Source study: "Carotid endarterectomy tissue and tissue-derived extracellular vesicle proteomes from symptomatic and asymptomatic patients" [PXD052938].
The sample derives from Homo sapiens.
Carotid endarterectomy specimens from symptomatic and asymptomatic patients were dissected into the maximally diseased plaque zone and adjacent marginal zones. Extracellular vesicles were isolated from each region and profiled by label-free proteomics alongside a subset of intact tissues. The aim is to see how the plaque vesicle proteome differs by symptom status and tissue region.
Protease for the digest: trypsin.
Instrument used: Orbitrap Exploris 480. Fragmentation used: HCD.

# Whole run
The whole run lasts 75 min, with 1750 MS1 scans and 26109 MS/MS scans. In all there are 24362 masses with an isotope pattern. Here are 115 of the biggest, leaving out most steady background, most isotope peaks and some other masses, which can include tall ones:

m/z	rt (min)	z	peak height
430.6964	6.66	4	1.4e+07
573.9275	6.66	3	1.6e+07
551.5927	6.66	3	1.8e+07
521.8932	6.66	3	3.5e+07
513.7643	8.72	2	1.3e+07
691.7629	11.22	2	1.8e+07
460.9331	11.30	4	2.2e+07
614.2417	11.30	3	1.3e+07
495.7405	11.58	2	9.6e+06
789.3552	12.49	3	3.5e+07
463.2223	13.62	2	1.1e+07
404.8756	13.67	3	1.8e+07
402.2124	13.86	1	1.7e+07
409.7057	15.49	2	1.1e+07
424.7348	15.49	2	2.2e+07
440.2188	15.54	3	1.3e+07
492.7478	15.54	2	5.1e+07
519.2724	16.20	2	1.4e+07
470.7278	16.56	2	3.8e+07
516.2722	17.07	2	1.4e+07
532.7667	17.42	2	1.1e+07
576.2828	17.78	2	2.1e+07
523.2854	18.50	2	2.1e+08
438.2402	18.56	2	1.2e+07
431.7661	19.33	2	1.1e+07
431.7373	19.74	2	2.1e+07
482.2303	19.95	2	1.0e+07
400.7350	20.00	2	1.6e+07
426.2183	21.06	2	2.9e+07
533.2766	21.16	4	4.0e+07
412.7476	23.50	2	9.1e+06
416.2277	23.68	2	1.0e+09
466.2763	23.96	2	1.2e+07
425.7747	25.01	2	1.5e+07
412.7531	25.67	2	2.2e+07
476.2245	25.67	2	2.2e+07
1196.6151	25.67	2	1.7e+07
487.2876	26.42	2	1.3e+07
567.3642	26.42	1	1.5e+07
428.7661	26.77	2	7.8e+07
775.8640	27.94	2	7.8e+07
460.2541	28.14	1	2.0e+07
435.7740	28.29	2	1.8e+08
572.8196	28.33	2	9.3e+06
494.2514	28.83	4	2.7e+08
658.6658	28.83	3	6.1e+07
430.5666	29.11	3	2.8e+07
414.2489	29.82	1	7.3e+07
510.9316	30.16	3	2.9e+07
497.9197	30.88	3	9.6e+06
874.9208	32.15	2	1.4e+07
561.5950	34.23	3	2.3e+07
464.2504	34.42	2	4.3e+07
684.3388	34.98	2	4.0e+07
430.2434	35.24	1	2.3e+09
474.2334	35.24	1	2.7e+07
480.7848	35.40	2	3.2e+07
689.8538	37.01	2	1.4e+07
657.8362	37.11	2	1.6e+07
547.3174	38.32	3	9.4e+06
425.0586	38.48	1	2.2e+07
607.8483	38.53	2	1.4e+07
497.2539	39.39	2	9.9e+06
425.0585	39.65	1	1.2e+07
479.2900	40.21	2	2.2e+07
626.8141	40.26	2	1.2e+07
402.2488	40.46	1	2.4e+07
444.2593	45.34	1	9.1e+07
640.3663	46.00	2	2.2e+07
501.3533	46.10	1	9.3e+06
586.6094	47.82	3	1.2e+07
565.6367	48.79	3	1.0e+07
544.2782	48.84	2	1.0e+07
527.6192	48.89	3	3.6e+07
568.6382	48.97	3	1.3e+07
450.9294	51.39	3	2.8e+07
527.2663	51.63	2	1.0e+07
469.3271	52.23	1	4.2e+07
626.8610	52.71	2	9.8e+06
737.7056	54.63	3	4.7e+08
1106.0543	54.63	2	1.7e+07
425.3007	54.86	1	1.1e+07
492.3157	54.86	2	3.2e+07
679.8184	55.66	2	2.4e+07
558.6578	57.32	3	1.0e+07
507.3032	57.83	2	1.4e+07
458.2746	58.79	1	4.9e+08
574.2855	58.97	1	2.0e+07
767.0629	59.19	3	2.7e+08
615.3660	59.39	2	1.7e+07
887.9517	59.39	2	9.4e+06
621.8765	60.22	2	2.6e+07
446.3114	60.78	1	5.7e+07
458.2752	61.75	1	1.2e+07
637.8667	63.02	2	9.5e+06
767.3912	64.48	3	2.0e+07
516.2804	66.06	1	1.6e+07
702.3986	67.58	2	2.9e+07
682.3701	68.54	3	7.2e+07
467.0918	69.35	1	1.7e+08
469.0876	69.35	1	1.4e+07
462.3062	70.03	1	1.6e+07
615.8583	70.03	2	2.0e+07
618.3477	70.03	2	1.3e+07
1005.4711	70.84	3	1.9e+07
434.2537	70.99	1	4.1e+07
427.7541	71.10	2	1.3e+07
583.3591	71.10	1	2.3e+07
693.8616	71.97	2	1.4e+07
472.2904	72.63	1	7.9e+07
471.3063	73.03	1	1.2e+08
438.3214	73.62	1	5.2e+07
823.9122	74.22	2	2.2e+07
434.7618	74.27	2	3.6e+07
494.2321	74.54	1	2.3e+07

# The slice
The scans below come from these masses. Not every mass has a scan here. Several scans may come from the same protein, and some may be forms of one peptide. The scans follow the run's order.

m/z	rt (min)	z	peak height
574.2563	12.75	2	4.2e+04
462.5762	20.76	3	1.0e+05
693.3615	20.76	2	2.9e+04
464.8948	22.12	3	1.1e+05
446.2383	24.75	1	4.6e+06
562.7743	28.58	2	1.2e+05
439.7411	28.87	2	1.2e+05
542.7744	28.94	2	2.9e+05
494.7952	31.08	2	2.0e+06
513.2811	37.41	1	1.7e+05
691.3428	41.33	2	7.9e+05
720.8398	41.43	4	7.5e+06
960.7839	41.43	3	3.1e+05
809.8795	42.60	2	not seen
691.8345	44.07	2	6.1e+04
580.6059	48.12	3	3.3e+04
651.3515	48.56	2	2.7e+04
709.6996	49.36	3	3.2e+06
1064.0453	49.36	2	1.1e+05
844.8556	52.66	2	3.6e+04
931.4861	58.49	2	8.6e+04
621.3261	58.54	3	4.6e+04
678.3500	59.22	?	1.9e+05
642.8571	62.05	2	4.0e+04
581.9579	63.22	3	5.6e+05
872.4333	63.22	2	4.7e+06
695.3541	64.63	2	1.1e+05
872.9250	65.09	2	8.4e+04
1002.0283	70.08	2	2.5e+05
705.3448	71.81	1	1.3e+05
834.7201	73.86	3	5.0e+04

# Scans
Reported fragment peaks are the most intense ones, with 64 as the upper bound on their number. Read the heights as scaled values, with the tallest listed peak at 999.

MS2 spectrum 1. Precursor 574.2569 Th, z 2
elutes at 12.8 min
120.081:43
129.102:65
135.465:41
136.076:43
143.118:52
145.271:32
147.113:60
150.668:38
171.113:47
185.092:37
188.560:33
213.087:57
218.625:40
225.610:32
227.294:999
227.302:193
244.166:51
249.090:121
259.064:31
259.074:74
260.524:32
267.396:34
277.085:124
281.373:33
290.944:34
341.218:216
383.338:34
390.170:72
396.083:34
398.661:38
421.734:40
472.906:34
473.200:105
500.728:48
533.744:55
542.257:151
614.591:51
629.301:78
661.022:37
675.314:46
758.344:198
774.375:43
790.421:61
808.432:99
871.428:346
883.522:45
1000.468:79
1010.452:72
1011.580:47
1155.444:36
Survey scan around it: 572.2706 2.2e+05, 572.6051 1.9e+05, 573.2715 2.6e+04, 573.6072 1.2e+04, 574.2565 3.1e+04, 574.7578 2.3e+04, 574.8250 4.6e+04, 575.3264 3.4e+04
Ions assigned: 473.200 -> y5, 629.301 -> y6, 758.344 -> y7, 871.428 -> y8, 277.085 -> b2, 390.170 -> b3, 675.314 -> b5, 500.728 -> b9^2+, 213.087 -> b2-CH4SO, 259.074 -> b2-H2O, 249.090 -> a2, 542.257 -> prec-CH4SO^2+
Proposed peptide: M(+15.99)ELERPGGNE [high, 99%]
Source protein: Fibrinogen alpha chain (FGA, P02671)

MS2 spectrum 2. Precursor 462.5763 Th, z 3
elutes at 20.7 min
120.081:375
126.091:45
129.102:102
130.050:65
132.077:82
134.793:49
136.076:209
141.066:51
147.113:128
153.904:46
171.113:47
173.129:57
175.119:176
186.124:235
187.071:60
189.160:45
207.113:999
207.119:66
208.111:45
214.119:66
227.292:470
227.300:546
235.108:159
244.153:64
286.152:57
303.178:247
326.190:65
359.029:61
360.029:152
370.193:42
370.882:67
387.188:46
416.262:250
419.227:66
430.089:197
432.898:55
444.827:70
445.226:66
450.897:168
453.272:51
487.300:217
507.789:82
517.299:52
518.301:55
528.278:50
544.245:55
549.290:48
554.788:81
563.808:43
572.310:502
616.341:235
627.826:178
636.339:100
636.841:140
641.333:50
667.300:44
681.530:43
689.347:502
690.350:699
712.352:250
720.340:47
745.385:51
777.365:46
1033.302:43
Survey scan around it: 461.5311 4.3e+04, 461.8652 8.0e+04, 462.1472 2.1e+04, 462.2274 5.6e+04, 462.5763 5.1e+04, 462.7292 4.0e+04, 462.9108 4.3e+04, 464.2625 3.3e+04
Ions assigned: 175.119 -> y1, 303.178 -> y2, 416.262 -> y3, 487.300 -> y4, 244.153 -> y4^2+, 616.341 -> y5, 745.385 -> y6, 507.789 -> y8^2+, 572.310 -> y9^2+, 636.339 -> y10^2+, 641.333 -> b5, 286.152 -> y2-NH3, 627.826 -> y10-NH3^2+, 528.278 -> int(ERLE), 636.841 -> y10^2+ 13C
Proposed peptide: NQERLEEALQR [high, 99%]
Source protein: Laminin subunit alpha-5 (LAMA5, O15230)

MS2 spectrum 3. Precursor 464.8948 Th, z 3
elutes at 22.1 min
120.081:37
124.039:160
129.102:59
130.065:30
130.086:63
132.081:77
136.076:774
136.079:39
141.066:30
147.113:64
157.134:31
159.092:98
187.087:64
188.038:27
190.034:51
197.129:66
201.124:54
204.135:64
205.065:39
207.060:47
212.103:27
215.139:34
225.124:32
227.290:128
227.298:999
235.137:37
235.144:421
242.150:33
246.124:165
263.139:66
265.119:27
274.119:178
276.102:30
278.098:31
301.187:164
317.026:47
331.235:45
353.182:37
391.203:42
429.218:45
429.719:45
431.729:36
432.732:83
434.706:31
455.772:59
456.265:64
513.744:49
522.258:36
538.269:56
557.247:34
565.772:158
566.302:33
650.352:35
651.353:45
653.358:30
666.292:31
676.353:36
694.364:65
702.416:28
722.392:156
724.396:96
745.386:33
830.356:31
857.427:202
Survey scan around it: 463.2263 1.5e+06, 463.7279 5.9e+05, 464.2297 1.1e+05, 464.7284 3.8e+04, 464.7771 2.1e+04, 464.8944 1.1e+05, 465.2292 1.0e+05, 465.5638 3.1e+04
Ions assigned: 147.113 -> y1, 204.135 -> y2, 301.187 -> y3, 566.302 -> y5, 694.364 -> y6, 857.427 -> y7, 429.218 -> y7^2+, 522.258 -> y8^2+, 565.772 -> y9^2+, 263.139 -> b2, 129.102 -> y1-H2O, 130.086 -> y1-NH3, 513.744 -> y8-NH3^2+, 235.144 -> a2, 557.247 -> int(YQQH), 136.076 -> imm(Y), 159.092 -> imm(W), 429.719 -> y7^2+ 13C
Proposed peptide: YVSWYQQHPGK [high, 99%]
Source protein: Immunoglobulin lambda variable 2-8 (IGLV2-8, P01709) (or a close relative)

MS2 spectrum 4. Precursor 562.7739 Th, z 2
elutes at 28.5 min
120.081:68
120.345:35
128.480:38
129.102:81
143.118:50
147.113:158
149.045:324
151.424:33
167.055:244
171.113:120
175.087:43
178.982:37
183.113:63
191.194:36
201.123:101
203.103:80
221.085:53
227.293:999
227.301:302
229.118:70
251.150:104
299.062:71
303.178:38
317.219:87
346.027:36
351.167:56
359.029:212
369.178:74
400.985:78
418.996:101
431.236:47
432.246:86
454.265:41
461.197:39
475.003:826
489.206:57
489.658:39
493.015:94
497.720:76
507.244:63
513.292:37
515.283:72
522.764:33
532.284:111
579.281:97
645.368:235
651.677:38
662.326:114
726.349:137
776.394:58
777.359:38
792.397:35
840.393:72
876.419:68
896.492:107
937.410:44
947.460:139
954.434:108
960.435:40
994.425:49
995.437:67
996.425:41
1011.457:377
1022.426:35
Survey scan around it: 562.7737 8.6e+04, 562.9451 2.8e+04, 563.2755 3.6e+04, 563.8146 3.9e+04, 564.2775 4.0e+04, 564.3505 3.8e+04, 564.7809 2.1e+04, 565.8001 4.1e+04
Ions assigned: 147.113 -> y1, 317.219 -> y3, 432.246 -> y4, 579.281 -> y5, 726.349 -> y6, 840.393 -> y7, 954.434 -> y8, 1011.457 -> y9, 171.113 -> b2, 129.102 -> y1-H2O, 515.283 -> y5-CH4SO, 776.394 -> y7-CH4SO, 937.410 -> y8-NH3, 947.460 -> y9-CH4SO, 994.425 -> y9-NH3, 497.720 -> y9-NH3^2+, 143.118 -> a2, 120.081 -> imm(F)
Proposed peptide: IGNNFM(+15.99)DGLK [high, 99%]
Source protein: Calponin-1 (CNN1, P51911)

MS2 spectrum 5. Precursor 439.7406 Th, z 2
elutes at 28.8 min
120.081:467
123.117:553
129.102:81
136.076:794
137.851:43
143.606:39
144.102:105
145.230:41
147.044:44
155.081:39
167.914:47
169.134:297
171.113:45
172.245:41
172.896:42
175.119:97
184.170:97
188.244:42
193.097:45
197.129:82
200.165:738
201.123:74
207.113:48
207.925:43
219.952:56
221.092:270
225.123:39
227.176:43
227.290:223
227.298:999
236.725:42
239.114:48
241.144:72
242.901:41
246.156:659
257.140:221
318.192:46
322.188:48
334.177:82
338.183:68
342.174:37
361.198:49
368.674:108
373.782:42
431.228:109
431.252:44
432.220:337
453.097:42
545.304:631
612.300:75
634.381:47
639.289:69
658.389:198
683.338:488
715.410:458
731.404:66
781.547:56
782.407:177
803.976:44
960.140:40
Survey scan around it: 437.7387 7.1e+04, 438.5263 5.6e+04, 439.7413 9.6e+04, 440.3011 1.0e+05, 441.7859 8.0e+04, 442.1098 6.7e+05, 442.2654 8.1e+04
Ions assigned: 175.119 -> y1, 246.156 -> y2, 432.220 -> y4, 545.304 -> y5, 658.389 -> y6, 715.410 -> y7, 221.092 -> b2, 334.177 -> b3, 193.097 -> a2, 431.228 -> prec-NH3^2+, 136.076 -> imm(Y)
Proposed peptide: YGILADAR [high, 99%]
Source protein: Fermitin family homolog 3 (FERMT3, Q86UX7)

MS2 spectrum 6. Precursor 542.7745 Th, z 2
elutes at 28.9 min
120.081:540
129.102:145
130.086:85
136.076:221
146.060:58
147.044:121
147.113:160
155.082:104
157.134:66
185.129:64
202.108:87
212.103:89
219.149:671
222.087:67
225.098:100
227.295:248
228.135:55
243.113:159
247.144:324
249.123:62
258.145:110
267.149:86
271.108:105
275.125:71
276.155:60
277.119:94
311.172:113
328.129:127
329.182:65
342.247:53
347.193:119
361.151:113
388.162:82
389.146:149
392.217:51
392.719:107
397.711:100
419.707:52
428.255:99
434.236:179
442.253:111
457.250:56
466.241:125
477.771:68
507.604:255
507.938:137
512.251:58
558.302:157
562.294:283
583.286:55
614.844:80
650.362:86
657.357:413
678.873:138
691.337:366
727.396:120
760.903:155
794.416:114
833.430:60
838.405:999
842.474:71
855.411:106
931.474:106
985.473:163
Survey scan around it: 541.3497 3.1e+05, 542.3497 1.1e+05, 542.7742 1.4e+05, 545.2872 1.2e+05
Ions assigned: 434.236 -> y4, 562.294 -> y5, 691.337 -> y6, 838.405 -> y7, 419.707 -> y7^2+, 985.473 -> y8, 247.144 -> b2, 219.149 -> a2, 120.081 -> imm(F)
Proposed peptide: VFFEQGTTR [high, 99%]
Source protein: Ceruloplasmin (CP, P00450)

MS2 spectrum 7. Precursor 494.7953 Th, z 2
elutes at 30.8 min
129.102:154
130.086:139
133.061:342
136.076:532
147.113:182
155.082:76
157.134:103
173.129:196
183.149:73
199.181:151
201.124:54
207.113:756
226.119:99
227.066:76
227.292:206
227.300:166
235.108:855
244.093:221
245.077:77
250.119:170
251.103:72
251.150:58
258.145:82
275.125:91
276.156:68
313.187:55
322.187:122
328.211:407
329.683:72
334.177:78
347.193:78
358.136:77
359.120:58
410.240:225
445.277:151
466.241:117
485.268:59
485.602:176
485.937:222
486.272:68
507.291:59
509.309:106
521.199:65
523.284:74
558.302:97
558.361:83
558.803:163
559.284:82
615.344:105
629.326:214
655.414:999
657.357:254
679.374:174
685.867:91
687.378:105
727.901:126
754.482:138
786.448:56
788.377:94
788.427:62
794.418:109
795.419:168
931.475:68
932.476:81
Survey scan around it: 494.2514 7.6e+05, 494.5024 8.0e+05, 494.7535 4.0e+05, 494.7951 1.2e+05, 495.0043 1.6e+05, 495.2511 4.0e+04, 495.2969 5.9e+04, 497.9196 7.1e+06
Ions assigned: 147.113 -> y1, 445.277 -> y4, 558.361 -> y5, 655.414 -> y6, 328.211 -> y6^2+, 754.482 -> y7, 235.108 -> b2, 334.177 -> b3, 615.344 -> b6, 129.102 -> y1-H2O, 130.086 -> y1-NH3, 207.113 -> a2, 313.187 -> int(IAQ), 410.240 -> int(PIAQ), 509.309 -> int(PIAQV), 136.076 -> imm(Y)
Proposed peptide: AYVPIAQVK [high, 99%]
Source protein: Transmembrane glycoprotein NMB (GPNMB, Q14956)
Further peaks fit a co-eluting peptide: DQNYPGAIAIHHPNVAEK [z=4] - 244.093 -> b2, 276.156 -> y2, 347.193 -> y3, 358.136 -> b3, 521.199 -> b4, 657.357 -> y6, 794.418 -> y7, 931.475 -> y8

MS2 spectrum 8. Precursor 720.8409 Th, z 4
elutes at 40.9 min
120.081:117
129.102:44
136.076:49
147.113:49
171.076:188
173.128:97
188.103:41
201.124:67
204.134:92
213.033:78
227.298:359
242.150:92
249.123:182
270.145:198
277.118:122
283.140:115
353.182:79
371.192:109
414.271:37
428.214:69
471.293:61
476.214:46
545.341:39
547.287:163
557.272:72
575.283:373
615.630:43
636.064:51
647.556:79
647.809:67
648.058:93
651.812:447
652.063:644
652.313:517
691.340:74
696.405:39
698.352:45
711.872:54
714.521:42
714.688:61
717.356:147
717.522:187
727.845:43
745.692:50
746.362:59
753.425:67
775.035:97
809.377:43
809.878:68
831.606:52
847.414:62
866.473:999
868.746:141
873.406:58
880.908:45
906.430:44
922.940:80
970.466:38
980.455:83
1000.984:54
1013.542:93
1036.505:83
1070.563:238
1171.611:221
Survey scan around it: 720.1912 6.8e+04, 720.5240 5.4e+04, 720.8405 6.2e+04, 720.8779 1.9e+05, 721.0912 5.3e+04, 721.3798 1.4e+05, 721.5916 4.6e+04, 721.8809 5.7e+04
Ions assigned: 727.845 -> y12^2+, 809.377 -> y13^2+, 873.406 -> y14^2+, 922.940 -> y15^2+, 615.630 -> y15^3+, 1000.984 -> y17^2+, 1036.505 -> y18^2+, 691.340 -> y18^3+, 745.692 -> y19^3+, 868.746 -> y23^3+, 651.812 -> y23^4+, 277.118 -> b2, 249.123 -> a2, 120.081 -> imm(F), 136.076 -> imm(Y), 652.063 -> y23^4+ 13C, 652.313 -> y23^4+ 13C2, 809.878 -> y13^2+ 13C
Proposed peptide: FEPGQSYAGVVQYSHSQM(+15.99)QEHVSLR [fairly high, 90%]
Source protein: Collagen alpha-1(VI) chain (COL6A1, P12109)

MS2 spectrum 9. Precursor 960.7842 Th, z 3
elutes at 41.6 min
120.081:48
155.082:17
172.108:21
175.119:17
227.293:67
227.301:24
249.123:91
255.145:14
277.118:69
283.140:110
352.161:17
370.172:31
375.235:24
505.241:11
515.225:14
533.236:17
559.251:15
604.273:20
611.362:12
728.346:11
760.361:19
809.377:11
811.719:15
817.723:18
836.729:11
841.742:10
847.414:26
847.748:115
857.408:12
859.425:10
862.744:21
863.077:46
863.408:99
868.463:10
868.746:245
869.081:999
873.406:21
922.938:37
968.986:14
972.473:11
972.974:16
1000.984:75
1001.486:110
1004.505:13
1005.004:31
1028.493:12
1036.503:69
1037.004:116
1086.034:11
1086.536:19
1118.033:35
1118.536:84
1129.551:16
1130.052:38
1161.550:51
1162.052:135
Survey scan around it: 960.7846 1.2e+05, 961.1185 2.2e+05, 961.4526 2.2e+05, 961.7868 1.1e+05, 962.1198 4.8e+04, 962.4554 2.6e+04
The same neutral mass as scan 8, in a different charge state. The peaks in common include that scan's b2, y13^2+, y14^2+, y15^2+, y17^2+, y18^2+ and y23^3+.
Ions assigned: 175.119 -> y1, 375.235 -> y3, 611.362 -> y5, 868.463 -> y7, 809.377 -> y13^2+, 873.406 -> y14^2+, 922.938 -> y15^2+, 972.473 -> y16^2+, 1000.984 -> y17^2+, 1036.503 -> y18^2+, 1118.033 -> y19^2+, 1161.550 -> y20^2+, 868.746 -> y23^3+, 277.118 -> b2, 559.251 -> b5, 968.986 -> y17-CH4SO^2+, 1004.505 -> y18-CH4SO^2+, 1086.034 -> y19-CH4SO^2+, 1129.551 -> y20-CH4SO^2+, 249.123 -> a2, 283.140 -> int(PGQ), 370.172 -> int(PGQS), 533.236 -> int(PGQSY), 604.273 -> int(PGQSYA), 120.081 -> imm(F), 972.974 -> y16^2+ 13C, 1001.486 -> y17^2+ 13C, 1005.004 -> y18-CH4SO^2+ 13C, 1037.004 -> y18^2+ 13C, 1086.536 -> y19-CH4SO^2+ 13C, 1118.536 -> y19^2+ 13C, 1130.052 -> y20-CH4SO^2+ 13C, 1162.052 -> y20^2+ 13C
Proposed peptide: FEPGQSYAGVVQYSHSQM(+15.99)QEHVSLR [high, 99%]
Source protein: Collagen alpha-1(VI) chain (COL6A1, P12109)

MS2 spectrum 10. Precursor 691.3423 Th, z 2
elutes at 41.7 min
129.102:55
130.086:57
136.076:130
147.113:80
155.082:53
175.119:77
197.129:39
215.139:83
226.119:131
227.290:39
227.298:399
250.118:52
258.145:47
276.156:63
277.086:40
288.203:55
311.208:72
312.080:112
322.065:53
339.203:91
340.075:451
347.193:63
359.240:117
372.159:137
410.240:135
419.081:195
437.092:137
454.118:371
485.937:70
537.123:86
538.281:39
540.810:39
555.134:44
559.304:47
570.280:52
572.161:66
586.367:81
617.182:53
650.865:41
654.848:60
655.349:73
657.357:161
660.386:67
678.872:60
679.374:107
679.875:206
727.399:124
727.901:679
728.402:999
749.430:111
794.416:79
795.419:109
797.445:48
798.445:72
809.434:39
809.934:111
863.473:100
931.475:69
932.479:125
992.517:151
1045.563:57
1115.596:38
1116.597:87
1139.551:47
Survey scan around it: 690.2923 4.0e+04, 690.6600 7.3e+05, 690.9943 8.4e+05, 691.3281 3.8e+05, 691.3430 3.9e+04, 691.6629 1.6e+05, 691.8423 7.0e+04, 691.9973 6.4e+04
Ions assigned: 175.119 -> y1, 288.203 -> y2, 359.240 -> y3, 586.367 -> y5, 749.430 -> y6, 863.473 -> y7, 992.517 -> y8, 1139.551 -> y9, 570.280 -> y9^2+, 538.281 -> y9-CH4SO^2+, 372.159 -> b3-H2O, 215.139 -> a2, 136.076 -> imm(Y)
Proposed peptide: EIM(+15.99)ENYNIALR [fairly high, 90%]
Source protein: Complement factor H (CFH, P08603) (or a close relative)

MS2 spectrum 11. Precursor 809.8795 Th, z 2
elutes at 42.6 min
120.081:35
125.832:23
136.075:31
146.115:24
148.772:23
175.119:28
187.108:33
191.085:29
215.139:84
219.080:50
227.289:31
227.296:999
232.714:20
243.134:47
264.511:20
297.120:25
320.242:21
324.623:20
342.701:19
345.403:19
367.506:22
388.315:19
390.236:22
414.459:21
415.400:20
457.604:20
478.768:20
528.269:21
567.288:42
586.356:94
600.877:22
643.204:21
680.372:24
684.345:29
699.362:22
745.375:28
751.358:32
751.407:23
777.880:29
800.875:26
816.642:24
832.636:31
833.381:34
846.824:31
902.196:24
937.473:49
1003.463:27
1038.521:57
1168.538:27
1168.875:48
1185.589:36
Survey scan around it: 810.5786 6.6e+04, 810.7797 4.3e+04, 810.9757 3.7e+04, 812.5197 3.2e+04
Ions assigned: 175.119 -> y1, 567.288 -> y4, 680.372 -> y5, 751.407 -> y6, 937.473 -> y8, 1038.521 -> y9, 1185.589 -> y10, 219.080 -> b2, 191.085 -> a2, 777.880 -> prec-CH4SO^2+, 800.875 -> prec-H2O^2+, 120.081 -> imm(F), 136.075 -> imm(Y)
Proposed peptide: M(+15.99)AGGTFTGEALQYTR [high, 99%]
Source protein: Collagen alpha-1(VI) chain (COL6A1, P12109)

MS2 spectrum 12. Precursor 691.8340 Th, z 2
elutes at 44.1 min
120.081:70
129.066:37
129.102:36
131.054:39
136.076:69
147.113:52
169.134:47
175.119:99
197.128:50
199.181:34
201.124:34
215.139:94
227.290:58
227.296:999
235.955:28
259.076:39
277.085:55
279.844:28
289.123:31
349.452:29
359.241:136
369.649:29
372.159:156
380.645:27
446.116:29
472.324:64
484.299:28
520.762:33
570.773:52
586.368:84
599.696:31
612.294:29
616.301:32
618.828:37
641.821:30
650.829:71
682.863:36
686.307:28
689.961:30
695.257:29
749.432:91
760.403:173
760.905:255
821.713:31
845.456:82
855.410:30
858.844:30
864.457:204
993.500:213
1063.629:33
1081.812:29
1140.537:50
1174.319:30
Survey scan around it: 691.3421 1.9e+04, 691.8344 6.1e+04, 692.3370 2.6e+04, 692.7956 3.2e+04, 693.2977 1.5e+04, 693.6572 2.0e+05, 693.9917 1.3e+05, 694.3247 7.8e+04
Relative to scan 10, the neutral mass is about 0.98 Da heavier. Shared peaks include scan 10's y1, y3, y5 and y6. Shifted by that mass, divided by the ion's charge: that scan's y7 to 864.457, y8 to 993.500, y9 to 1140.537, y9^2+ to 570.773.
Ions assigned: 175.119 -> y1, 359.241 -> y3, 472.324 -> y4, 586.368 -> y5, 749.432 -> y6, 864.457 -> y7, 993.500 -> y8, 1140.537 -> y9, 570.773 -> y9^2+, 372.159 -> b3-H2O, 215.139 -> a2, 136.076 -> imm(Y)
Proposed peptide: EIM(+15.99)EN(+0.98)YNIALR [high, 99%]
Source protein: Complement factor H (CFH, P08603) (or a close relative)

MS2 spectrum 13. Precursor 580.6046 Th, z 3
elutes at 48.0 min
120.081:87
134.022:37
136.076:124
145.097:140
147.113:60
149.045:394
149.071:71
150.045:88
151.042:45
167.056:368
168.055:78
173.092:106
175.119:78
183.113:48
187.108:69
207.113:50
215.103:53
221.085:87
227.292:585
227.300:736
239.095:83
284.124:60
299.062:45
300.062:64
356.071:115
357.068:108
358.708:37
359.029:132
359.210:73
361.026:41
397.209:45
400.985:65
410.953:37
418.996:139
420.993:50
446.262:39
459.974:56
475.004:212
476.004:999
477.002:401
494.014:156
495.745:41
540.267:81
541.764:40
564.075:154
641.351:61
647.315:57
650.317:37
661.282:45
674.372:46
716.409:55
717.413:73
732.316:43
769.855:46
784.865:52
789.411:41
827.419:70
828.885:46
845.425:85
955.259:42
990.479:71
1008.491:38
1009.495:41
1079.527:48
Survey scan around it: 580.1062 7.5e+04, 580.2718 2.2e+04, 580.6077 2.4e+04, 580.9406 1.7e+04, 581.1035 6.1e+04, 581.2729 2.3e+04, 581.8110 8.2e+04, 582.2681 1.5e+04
Ions assigned: 175.119 -> y1, 845.425 -> y7, 1008.491 -> y8, 1079.527 -> y9, 540.267 -> y9^2+, 647.315 -> y11^2+, 173.092 -> b2, 284.124 -> b3, 661.282 -> b6, 732.316 -> b7, 641.351 -> y5-H2O, 827.419 -> y7-H2O, 990.479 -> y8-H2O, 495.745 -> y8-H2O^2+, 145.097 -> a2, 120.081 -> imm(F), 136.076 -> imm(Y), 1009.495 -> y8 13C
Proposed peptide: TAE(-18.01)YDVAYGESHLFR [very low, 20%] or T(-18.01)AEYDVAYGESHLFR [very low, 15%] or anything else [medium, 65%]
Localization is not certain.
Source protein: Collagen alpha-1(VI) chain (COL6A1, P12109), if the peptide is right

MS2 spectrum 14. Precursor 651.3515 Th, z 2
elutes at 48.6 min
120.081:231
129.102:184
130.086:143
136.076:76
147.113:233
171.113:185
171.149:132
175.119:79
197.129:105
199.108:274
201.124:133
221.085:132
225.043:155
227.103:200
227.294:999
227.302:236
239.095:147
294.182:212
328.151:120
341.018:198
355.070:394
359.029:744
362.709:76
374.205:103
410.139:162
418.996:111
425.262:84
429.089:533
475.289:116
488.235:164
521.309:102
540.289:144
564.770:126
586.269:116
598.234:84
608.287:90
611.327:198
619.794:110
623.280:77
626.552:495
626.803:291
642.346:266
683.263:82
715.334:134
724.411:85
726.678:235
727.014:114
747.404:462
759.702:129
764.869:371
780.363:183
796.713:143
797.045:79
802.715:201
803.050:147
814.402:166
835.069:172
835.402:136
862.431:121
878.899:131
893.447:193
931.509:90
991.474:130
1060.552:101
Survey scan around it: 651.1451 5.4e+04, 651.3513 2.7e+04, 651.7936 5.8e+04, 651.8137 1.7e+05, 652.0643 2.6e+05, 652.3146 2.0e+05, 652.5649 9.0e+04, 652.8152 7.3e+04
Ions assigned: 147.113 -> y1, 475.289 -> y4, 931.509 -> y8, 1060.552 -> y9, 129.102 -> y1-H2O, 130.086 -> y1-NH3, 598.234 -> b5-NH3, 642.346 -> prec-H2O^2+
Proposed peptide: QLEDELVSLQK [fairly high, 90%]
Source protein: Tropomyosin alpha-1 chain (TPM1, P09493)

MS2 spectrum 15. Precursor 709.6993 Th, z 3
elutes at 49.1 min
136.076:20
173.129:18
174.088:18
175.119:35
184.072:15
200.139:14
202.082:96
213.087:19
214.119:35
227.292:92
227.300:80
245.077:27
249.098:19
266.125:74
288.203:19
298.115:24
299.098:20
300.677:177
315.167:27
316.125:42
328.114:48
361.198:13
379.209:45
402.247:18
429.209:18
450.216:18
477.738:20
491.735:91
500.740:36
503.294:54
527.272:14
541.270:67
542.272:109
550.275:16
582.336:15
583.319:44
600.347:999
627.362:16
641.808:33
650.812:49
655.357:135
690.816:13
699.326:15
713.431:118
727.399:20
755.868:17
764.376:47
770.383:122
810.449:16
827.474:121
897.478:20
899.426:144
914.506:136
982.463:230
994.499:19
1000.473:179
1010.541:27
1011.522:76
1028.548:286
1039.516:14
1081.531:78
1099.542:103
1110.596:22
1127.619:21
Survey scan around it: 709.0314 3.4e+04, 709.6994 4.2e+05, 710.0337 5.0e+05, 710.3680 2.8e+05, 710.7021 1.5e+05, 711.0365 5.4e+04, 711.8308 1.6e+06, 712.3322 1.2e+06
Ions assigned: 175.119 -> y1, 288.203 -> y2, 402.247 -> y3, 503.294 -> y4, 600.347 -> y5, 300.677 -> y5^2+, 713.431 -> y6, 827.474 -> y7, 914.506 -> y8, 1028.548 -> y9, 1127.619 -> y10, 266.125 -> b2, 379.209 -> b3, 542.272 -> b4, 655.357 -> b5, 770.383 -> b6, 899.426 -> b7, 450.216 -> b7^2+, 1000.473 -> b8, 500.740 -> b8^2+, 1099.542 -> b9, 550.275 -> b9^2+, 650.812 -> b11^2+, 764.376 -> b13^2+, 582.336 -> y5-H2O, 583.319 -> y5-NH3, 810.449 -> y7-NH3, 897.478 -> y8-NH3, 1010.541 -> y9-H2O, 1011.522 -> y9-NH3, 1110.596 -> y10-NH3, 249.098 -> b2-NH3, 361.198 -> b3-H2O, 982.463 -> b8-H2O, 491.735 -> b8-H2O^2+, 1081.531 -> b9-H2O, 541.270 -> b9-H2O^2+, 641.808 -> b11-H2O^2+, 699.326 -> b12-NH3^2+, 755.868 -> b13-NH3^2+, 627.362 -> a5, 174.088 -> int(NS-CO), 184.072 -> int(NS-H2O), 202.082 -> int(NS), 214.119 -> int(VN), 245.077 -> int(DE), 298.115 -> int(NSN-H2O), 315.167 -> int(TVN), 316.125 -> int(NSN), 429.209 -> int(NSNI), 136.076 -> imm(Y)
Proposed peptide: HQLYIDETVNSNIPTNLR [high, 99%]
Source protein: Fibrinogen beta chain (FGB, P02675)

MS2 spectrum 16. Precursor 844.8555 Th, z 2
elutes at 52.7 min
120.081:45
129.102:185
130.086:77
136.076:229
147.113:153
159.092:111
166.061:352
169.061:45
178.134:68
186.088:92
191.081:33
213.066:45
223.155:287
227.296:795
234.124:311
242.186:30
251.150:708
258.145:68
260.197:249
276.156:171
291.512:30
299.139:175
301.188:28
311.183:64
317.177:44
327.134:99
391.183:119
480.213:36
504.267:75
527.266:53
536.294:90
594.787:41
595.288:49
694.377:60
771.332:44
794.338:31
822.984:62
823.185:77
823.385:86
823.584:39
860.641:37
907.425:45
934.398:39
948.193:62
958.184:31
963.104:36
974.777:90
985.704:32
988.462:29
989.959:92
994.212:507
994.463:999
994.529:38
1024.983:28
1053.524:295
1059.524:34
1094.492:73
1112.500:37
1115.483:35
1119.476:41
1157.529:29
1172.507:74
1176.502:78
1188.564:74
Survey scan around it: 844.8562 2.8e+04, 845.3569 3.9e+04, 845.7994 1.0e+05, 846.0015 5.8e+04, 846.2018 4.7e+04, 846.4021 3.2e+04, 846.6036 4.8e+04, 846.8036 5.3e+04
Ions assigned: 147.113 -> y1, 480.213 -> y4, 771.332 -> y6, 934.398 -> y7, 1119.476 -> y9, 1176.502 -> y10, 327.134 -> b2, 129.102 -> y1-H2O, 130.086 -> y1-NH3, 301.188 -> y3-CH4SO, 1112.500 -> y10-CH4SO, 299.139 -> a2, 136.076 -> imm(Y), 159.092 -> imm(W)
Proposed peptide: YYWGGQYTW(+3.99)DM(+15.99)AK [low, 40%] or anything else [low, 60%]
Source protein: Fibrinogen beta chain (FGB, P02675), if the peptide is right

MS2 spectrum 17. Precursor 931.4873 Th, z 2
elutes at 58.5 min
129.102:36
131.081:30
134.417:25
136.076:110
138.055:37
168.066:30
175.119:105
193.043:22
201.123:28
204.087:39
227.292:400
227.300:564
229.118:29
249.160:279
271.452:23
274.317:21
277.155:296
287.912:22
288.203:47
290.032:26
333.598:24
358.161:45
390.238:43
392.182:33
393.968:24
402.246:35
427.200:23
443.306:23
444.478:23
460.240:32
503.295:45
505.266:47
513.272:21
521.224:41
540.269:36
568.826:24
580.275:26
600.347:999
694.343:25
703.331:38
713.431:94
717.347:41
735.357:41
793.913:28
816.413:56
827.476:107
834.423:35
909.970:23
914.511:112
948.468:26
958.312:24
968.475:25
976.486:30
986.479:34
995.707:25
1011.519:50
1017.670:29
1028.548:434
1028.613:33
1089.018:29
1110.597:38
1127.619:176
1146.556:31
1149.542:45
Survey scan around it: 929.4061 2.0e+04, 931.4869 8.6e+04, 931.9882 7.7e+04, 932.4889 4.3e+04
Relative to scan 15, the neutral mass is about 265.12 Da lighter. The peaks in common include that scan's y3, y4, y5, y6, y7, y8, y9 and y10. Moved by the same mass: scan 15's b4 to 277.155 (b2 here), b5 to 390.238 (b3 here), b6 to 505.266 (b4 here), b8 to 735.357 (b6 here), b9 to 834.423 (b7 here).
Ions assigned: 175.119 -> y1, 288.203 -> y2, 402.246 -> y3, 503.295 -> y4, 600.347 -> y5, 713.431 -> y6, 827.476 -> y7, 914.511 -> y8, 1028.548 -> y9, 1127.619 -> y10, 277.155 -> b2, 390.238 -> b3, 505.266 -> b4, 735.357 -> b6, 834.423 -> b7, 948.468 -> b8, 1149.542 -> b10, 1011.519 -> y9-NH3, 1110.597 -> y10-NH3, 717.347 -> b6-H2O, 816.413 -> b7-H2O, 249.160 -> a2, 201.123 -> int(TV), 229.118 -> int(ID), 358.161 -> int(IDE), 392.182 -> int(YID), 521.224 -> int(YIDE), 136.076 -> imm(Y)
Proposed peptide: LYIDETVNSNIPTNLR [high, 99%]
Source protein: Fibrinogen beta chain (FGB, P02675)

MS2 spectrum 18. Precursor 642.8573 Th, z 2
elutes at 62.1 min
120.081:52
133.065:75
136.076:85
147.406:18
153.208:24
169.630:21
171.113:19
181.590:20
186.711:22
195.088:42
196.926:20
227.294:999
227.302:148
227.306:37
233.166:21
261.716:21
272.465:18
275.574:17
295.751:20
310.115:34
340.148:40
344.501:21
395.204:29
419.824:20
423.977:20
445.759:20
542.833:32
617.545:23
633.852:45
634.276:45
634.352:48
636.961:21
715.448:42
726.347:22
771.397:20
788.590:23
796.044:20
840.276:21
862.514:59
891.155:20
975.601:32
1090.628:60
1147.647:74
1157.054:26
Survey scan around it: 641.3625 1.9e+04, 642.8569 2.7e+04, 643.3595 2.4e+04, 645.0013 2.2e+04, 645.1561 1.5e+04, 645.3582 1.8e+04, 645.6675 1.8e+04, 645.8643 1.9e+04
Ions assigned: 715.448 -> y7, 862.514 -> y8, 975.601 -> y9, 1090.628 -> y10, 1147.647 -> y11, 195.088 -> b2, 310.115 -> b3, 633.852 -> prec-H2O^2+, 120.081 -> imm(F), 634.352 -> prec-H2O^2+ 13C
Proposed peptide: HGDIFTILVGGR [fairly high, 90%]
Source protein: Prostacyclin synthase (PTGIS, Q16647)

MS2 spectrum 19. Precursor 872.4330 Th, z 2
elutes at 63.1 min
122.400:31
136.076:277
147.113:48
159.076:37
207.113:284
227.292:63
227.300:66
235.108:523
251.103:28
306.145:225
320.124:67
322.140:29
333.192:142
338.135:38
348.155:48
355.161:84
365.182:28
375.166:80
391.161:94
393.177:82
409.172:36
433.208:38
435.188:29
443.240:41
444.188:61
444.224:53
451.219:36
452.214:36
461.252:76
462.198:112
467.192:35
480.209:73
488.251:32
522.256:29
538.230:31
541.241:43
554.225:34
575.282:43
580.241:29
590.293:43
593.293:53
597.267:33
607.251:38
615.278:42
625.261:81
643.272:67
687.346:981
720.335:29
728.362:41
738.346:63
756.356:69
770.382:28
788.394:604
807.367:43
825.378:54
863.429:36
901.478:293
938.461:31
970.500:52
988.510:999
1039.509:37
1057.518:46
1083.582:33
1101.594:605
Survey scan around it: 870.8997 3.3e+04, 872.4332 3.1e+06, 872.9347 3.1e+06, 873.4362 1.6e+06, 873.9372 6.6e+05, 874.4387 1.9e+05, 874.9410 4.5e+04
Ions assigned: 147.113 -> y1, 333.192 -> y2, 461.252 -> y3, 590.293 -> y4, 687.346 -> y5, 788.394 -> y6, 901.478 -> y7, 988.510 -> y8, 1101.594 -> y9, 235.108 -> b2, 306.145 -> b3, 393.177 -> b4, 480.209 -> b5, 643.272 -> b6, 756.356 -> b7, 1057.518 -> b10, 443.240 -> y3-H2O, 444.224 -> y3-NH3, 770.382 -> y6-H2O, 970.500 -> y8-H2O, 1083.582 -> y9-H2O, 375.166 -> b4-H2O, 462.198 -> b5-H2O, 625.261 -> b6-H2O, 738.346 -> b7-H2O, 825.378 -> b8-H2O, 938.461 -> b9-H2O, 1039.509 -> b10-H2O, 207.113 -> a2, 365.182 -> a4, 452.214 -> a5, 615.278 -> a6, 728.362 -> a7, 863.429 -> prec-H2O^2+, 159.076 -> int(AS), 251.103 -> int(SY), 320.124 -> int(SSY-H2O), 338.135 -> int(SSY), 355.161 -> int(PEQ), 409.172 -> int(ASSY), 444.188 -> int(EQW), 451.219 -> int(SSYL), 541.241 -> int(PEQW), 136.076 -> imm(Y)
Proposed peptide: YAASSYLSLTPEQWK [high, 99%]
Source protein: Immunoglobulin lambda-1 light chain (P0DOX8) (or a close relative)

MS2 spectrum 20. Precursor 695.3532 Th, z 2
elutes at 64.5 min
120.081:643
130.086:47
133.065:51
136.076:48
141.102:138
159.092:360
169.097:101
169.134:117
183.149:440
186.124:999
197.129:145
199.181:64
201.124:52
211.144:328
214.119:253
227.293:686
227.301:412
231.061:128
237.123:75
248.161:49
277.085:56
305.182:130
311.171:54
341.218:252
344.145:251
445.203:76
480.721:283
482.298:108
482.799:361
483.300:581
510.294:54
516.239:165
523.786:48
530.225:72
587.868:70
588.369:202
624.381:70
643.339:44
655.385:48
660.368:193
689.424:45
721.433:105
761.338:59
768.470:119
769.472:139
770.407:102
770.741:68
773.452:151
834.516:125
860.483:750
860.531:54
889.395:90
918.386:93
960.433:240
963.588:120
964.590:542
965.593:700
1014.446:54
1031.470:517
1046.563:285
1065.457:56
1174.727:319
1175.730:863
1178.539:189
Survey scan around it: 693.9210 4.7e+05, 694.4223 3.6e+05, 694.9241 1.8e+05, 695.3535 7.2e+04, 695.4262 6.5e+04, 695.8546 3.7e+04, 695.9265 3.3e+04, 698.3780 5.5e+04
Ions assigned: 248.161 -> y2, 305.182 -> y3, 660.368 -> y6, 773.452 -> y7, 860.483 -> y8, 1046.563 -> y9, 523.786 -> y9^2+, 231.061 -> b2, 344.145 -> b3, 530.225 -> b4, 130.086 -> y1-NH3, 643.339 -> y6-NH3, 159.092 -> imm(W)
Proposed peptide: DDLWSIQNLGTK [high, 99%]
Source protein: Integrin beta-3 (ITGB3, P05106)

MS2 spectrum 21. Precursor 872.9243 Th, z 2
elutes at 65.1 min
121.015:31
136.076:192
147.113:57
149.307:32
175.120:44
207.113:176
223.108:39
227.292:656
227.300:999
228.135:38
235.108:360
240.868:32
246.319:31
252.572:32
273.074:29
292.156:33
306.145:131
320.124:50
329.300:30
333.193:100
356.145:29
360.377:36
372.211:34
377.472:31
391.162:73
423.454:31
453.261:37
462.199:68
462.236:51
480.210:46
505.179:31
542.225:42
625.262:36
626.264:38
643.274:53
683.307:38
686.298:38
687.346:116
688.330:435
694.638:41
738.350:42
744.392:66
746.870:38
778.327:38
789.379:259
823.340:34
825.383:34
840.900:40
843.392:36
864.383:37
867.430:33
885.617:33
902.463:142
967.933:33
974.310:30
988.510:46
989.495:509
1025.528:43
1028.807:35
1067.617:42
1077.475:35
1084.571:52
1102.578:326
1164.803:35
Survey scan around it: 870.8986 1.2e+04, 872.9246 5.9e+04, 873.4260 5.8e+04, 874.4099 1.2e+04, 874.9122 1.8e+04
Relative to scan 19, the neutral mass is about 0.98 Da heavier. Recurring here: scan 19's b2, b3, b5, b6, y1 and y2. Moved by the same mass: scan 19's y3 to 462.236, y5 to 688.330, y6 to 789.379, y7 to 902.463, y8 to 989.495.
Ions assigned: 147.113 -> y1, 333.193 -> y2, 462.236 -> y3, 688.330 -> y5, 789.379 -> y6, 902.463 -> y7, 989.495 -> y8, 1102.578 -> y9, 235.108 -> b2, 306.145 -> b3, 480.210 -> b5, 643.274 -> b6, 843.392 -> b8, 1084.571 -> y9-H2O, 746.870 -> y13-H2O^2+, 462.199 -> b5-H2O, 625.262 -> b6-H2O, 738.350 -> b7-H2O, 825.383 -> b8-H2O, 207.113 -> a2, 356.145 -> int(PEQ(+0.98)), 542.225 -> int(PEQ(+0.98)W), 136.076 -> imm(Y)
Proposed peptide: YAASSYLSLTPEQ(+0.98)WK [high, 99%]
Source protein: Immunoglobulin lambda-1 light chain (P0DOX8) (or a close relative)

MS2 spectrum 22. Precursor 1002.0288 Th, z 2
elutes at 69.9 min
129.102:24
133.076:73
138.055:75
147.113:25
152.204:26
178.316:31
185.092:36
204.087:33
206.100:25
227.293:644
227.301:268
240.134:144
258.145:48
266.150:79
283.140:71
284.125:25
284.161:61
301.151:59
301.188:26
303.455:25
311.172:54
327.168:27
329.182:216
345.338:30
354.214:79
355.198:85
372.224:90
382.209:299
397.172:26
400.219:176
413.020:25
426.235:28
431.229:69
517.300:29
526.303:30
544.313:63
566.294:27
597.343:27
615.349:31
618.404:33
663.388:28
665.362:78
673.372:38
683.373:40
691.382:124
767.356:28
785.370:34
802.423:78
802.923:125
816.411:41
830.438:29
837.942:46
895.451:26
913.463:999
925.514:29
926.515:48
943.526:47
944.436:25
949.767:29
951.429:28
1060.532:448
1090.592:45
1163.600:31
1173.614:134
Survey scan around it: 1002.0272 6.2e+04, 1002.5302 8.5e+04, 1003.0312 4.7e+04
Ions assigned: 147.113 -> y1, 517.300 -> y4, 816.411 -> y7, 913.463 -> y8, 1060.532 -> y9, 1173.614 -> y10, 802.423 -> y14^2+, 837.942 -> y15^2+, 258.145 -> b3, 329.182 -> b4, 400.219 -> b5, 683.373 -> b8, 830.438 -> b9, 943.526 -> b10, 1090.592 -> b11, 129.102 -> y1-H2O, 895.451 -> y8-H2O, 240.134 -> b3-H2O, 311.172 -> b4-H2O, 382.209 -> b5-H2O, 566.294 -> b7-H2O, 665.362 -> b8-H2O, 925.514 -> b10-H2O, 301.188 -> a4, 372.224 -> a5, 185.092 -> int(PS), 266.150 -> int(PSV-H2O), 284.161 -> int(PSV), 327.168 -> int(AAPS), 355.198 -> int(APSV), 397.172 -> int(PPSD), 431.229 -> int(PSVF), 544.313 -> int(PSVFI), 691.382 -> int(PSVFIF), 802.923 -> y14^2+ 13C
Proposed peptide: GTVAAPSVFIFPPSDEQLK [high, 99%]
Source protein: Immunoglobulin kappa light chain (P0DOX7)

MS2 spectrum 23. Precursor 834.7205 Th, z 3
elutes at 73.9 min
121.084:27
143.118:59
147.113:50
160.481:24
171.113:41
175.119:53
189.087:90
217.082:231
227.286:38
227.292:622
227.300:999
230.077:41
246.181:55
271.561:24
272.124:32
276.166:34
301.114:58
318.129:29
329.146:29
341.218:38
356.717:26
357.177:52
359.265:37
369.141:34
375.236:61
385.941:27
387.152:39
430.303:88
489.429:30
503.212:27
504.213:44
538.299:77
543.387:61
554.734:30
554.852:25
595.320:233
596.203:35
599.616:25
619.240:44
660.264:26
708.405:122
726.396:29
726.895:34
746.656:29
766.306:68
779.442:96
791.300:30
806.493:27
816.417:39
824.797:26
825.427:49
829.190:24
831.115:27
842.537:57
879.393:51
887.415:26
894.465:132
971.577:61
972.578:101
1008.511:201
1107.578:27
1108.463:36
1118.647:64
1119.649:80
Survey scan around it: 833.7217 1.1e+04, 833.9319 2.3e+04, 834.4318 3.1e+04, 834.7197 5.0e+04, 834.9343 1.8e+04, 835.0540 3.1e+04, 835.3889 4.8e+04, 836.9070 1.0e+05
Ions assigned: 175.119 -> y1, 276.166 -> y2, 375.236 -> y3, 538.299 -> y4, 595.320 -> y5, 708.405 -> y6, 779.442 -> y7, 894.465 -> y8, 1008.511 -> y9, 1107.578 -> y10, 171.113 -> b2, 357.177 -> b4, 504.213 -> b5, 619.240 -> b6, 766.306 -> b7, 879.393 -> b8, 1108.463 -> b10, 143.118 -> a2, 301.114 -> int(NDA), 329.146 -> int(DVN)
Proposed peptide: AVDAM(+15.99)DFINDATDVNDALGYVTR [high, 99%]
Source protein: Collagen alpha-1(VI) chain (COL6A1, P12109)

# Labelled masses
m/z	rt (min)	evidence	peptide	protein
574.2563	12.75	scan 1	M(+15.99)ELERPGGNE	FGA
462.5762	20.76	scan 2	NQERLEEALQR	LAMA5
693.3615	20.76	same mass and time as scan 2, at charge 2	NQERLEEALQR	LAMA5
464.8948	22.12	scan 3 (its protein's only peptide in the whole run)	YVSWYQQHPGK	IGLV2-8 (or a close relative) (rests on one peptide)
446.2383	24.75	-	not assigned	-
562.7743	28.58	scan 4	IGNNFM(+15.99)DGLK	CNN1
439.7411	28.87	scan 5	YGILADAR	FERMT3
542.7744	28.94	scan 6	VFFEQGTTR	CP
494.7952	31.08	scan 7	AYVPIAQVK	GPNMB
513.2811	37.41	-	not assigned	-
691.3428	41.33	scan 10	EIM(+15.99)ENYNIALR	CFH (or a close relative)
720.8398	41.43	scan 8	FEPGQSYAGVVQYSHSQM(+15.99)QEHVSLR	COL6A1
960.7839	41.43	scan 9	FEPGQSYAGVVQYSHSQM(+15.99)QEHVSLR	COL6A1
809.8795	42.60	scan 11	M(+15.99)AGGTFTGEALQYTR	COL6A1
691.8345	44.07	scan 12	EIM(+15.99)EN(+0.98)YNIALR	CFH (or a close relative)
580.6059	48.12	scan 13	TAE(-18.01)YDVAYGESHLFR (only a guess)	COL6A1, if the peptide is right
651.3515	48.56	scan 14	QLEDELVSLQK	TPM1
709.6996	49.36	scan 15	HQLYIDETVNSNIPTNLR	FGB
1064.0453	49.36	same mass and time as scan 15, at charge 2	HQLYIDETVNSNIPTNLR	FGB
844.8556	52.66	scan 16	YYWGGQYTW(+3.99)DM(+15.99)AK (only a guess)	FGB, if the peptide is right
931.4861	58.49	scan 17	LYIDETVNSNIPTNLR	FGB
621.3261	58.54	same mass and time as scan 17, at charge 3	LYIDETVNSNIPTNLR	FGB
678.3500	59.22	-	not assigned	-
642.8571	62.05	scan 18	HGDIFTILVGGR	PTGIS
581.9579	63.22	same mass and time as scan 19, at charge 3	YAASSYLSLTPEQWK	Immunoglobulin lambda-1 light chain (P0DOX8) (or a close relative)
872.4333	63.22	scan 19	YAASSYLSLTPEQWK	Immunoglobulin lambda-1 light chain (P0DOX8) (or a close relative)
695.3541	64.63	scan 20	DDLWSIQNLGTK	ITGB3
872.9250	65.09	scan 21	YAASSYLSLTPEQ(+0.98)WK	Immunoglobulin lambda-1 light chain (P0DOX8) (or a close relative)
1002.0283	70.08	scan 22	GTVAAPSVFIFPPSDEQLK	Immunoglobulin kappa light chain (P0DOX7)
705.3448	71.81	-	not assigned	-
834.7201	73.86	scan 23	AVDAM(+15.99)DFINDATDVNDALGYVTR	COL6A1

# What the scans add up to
- Scans 8, 9, 11 and 23: 3 peptides of Collagen alpha-1(VI) chain (COL6A1, P12109). These scans cover residues 653-677, 697-711 and 903-925 of its 1028 residues. Scan 13 may belong here too.
- Scans 15 and 17: 2 peptides of Fibrinogen beta chain (FGB, P02675). These scans cover residues 179-196 of its 491 residues. Scan 16 may belong here too.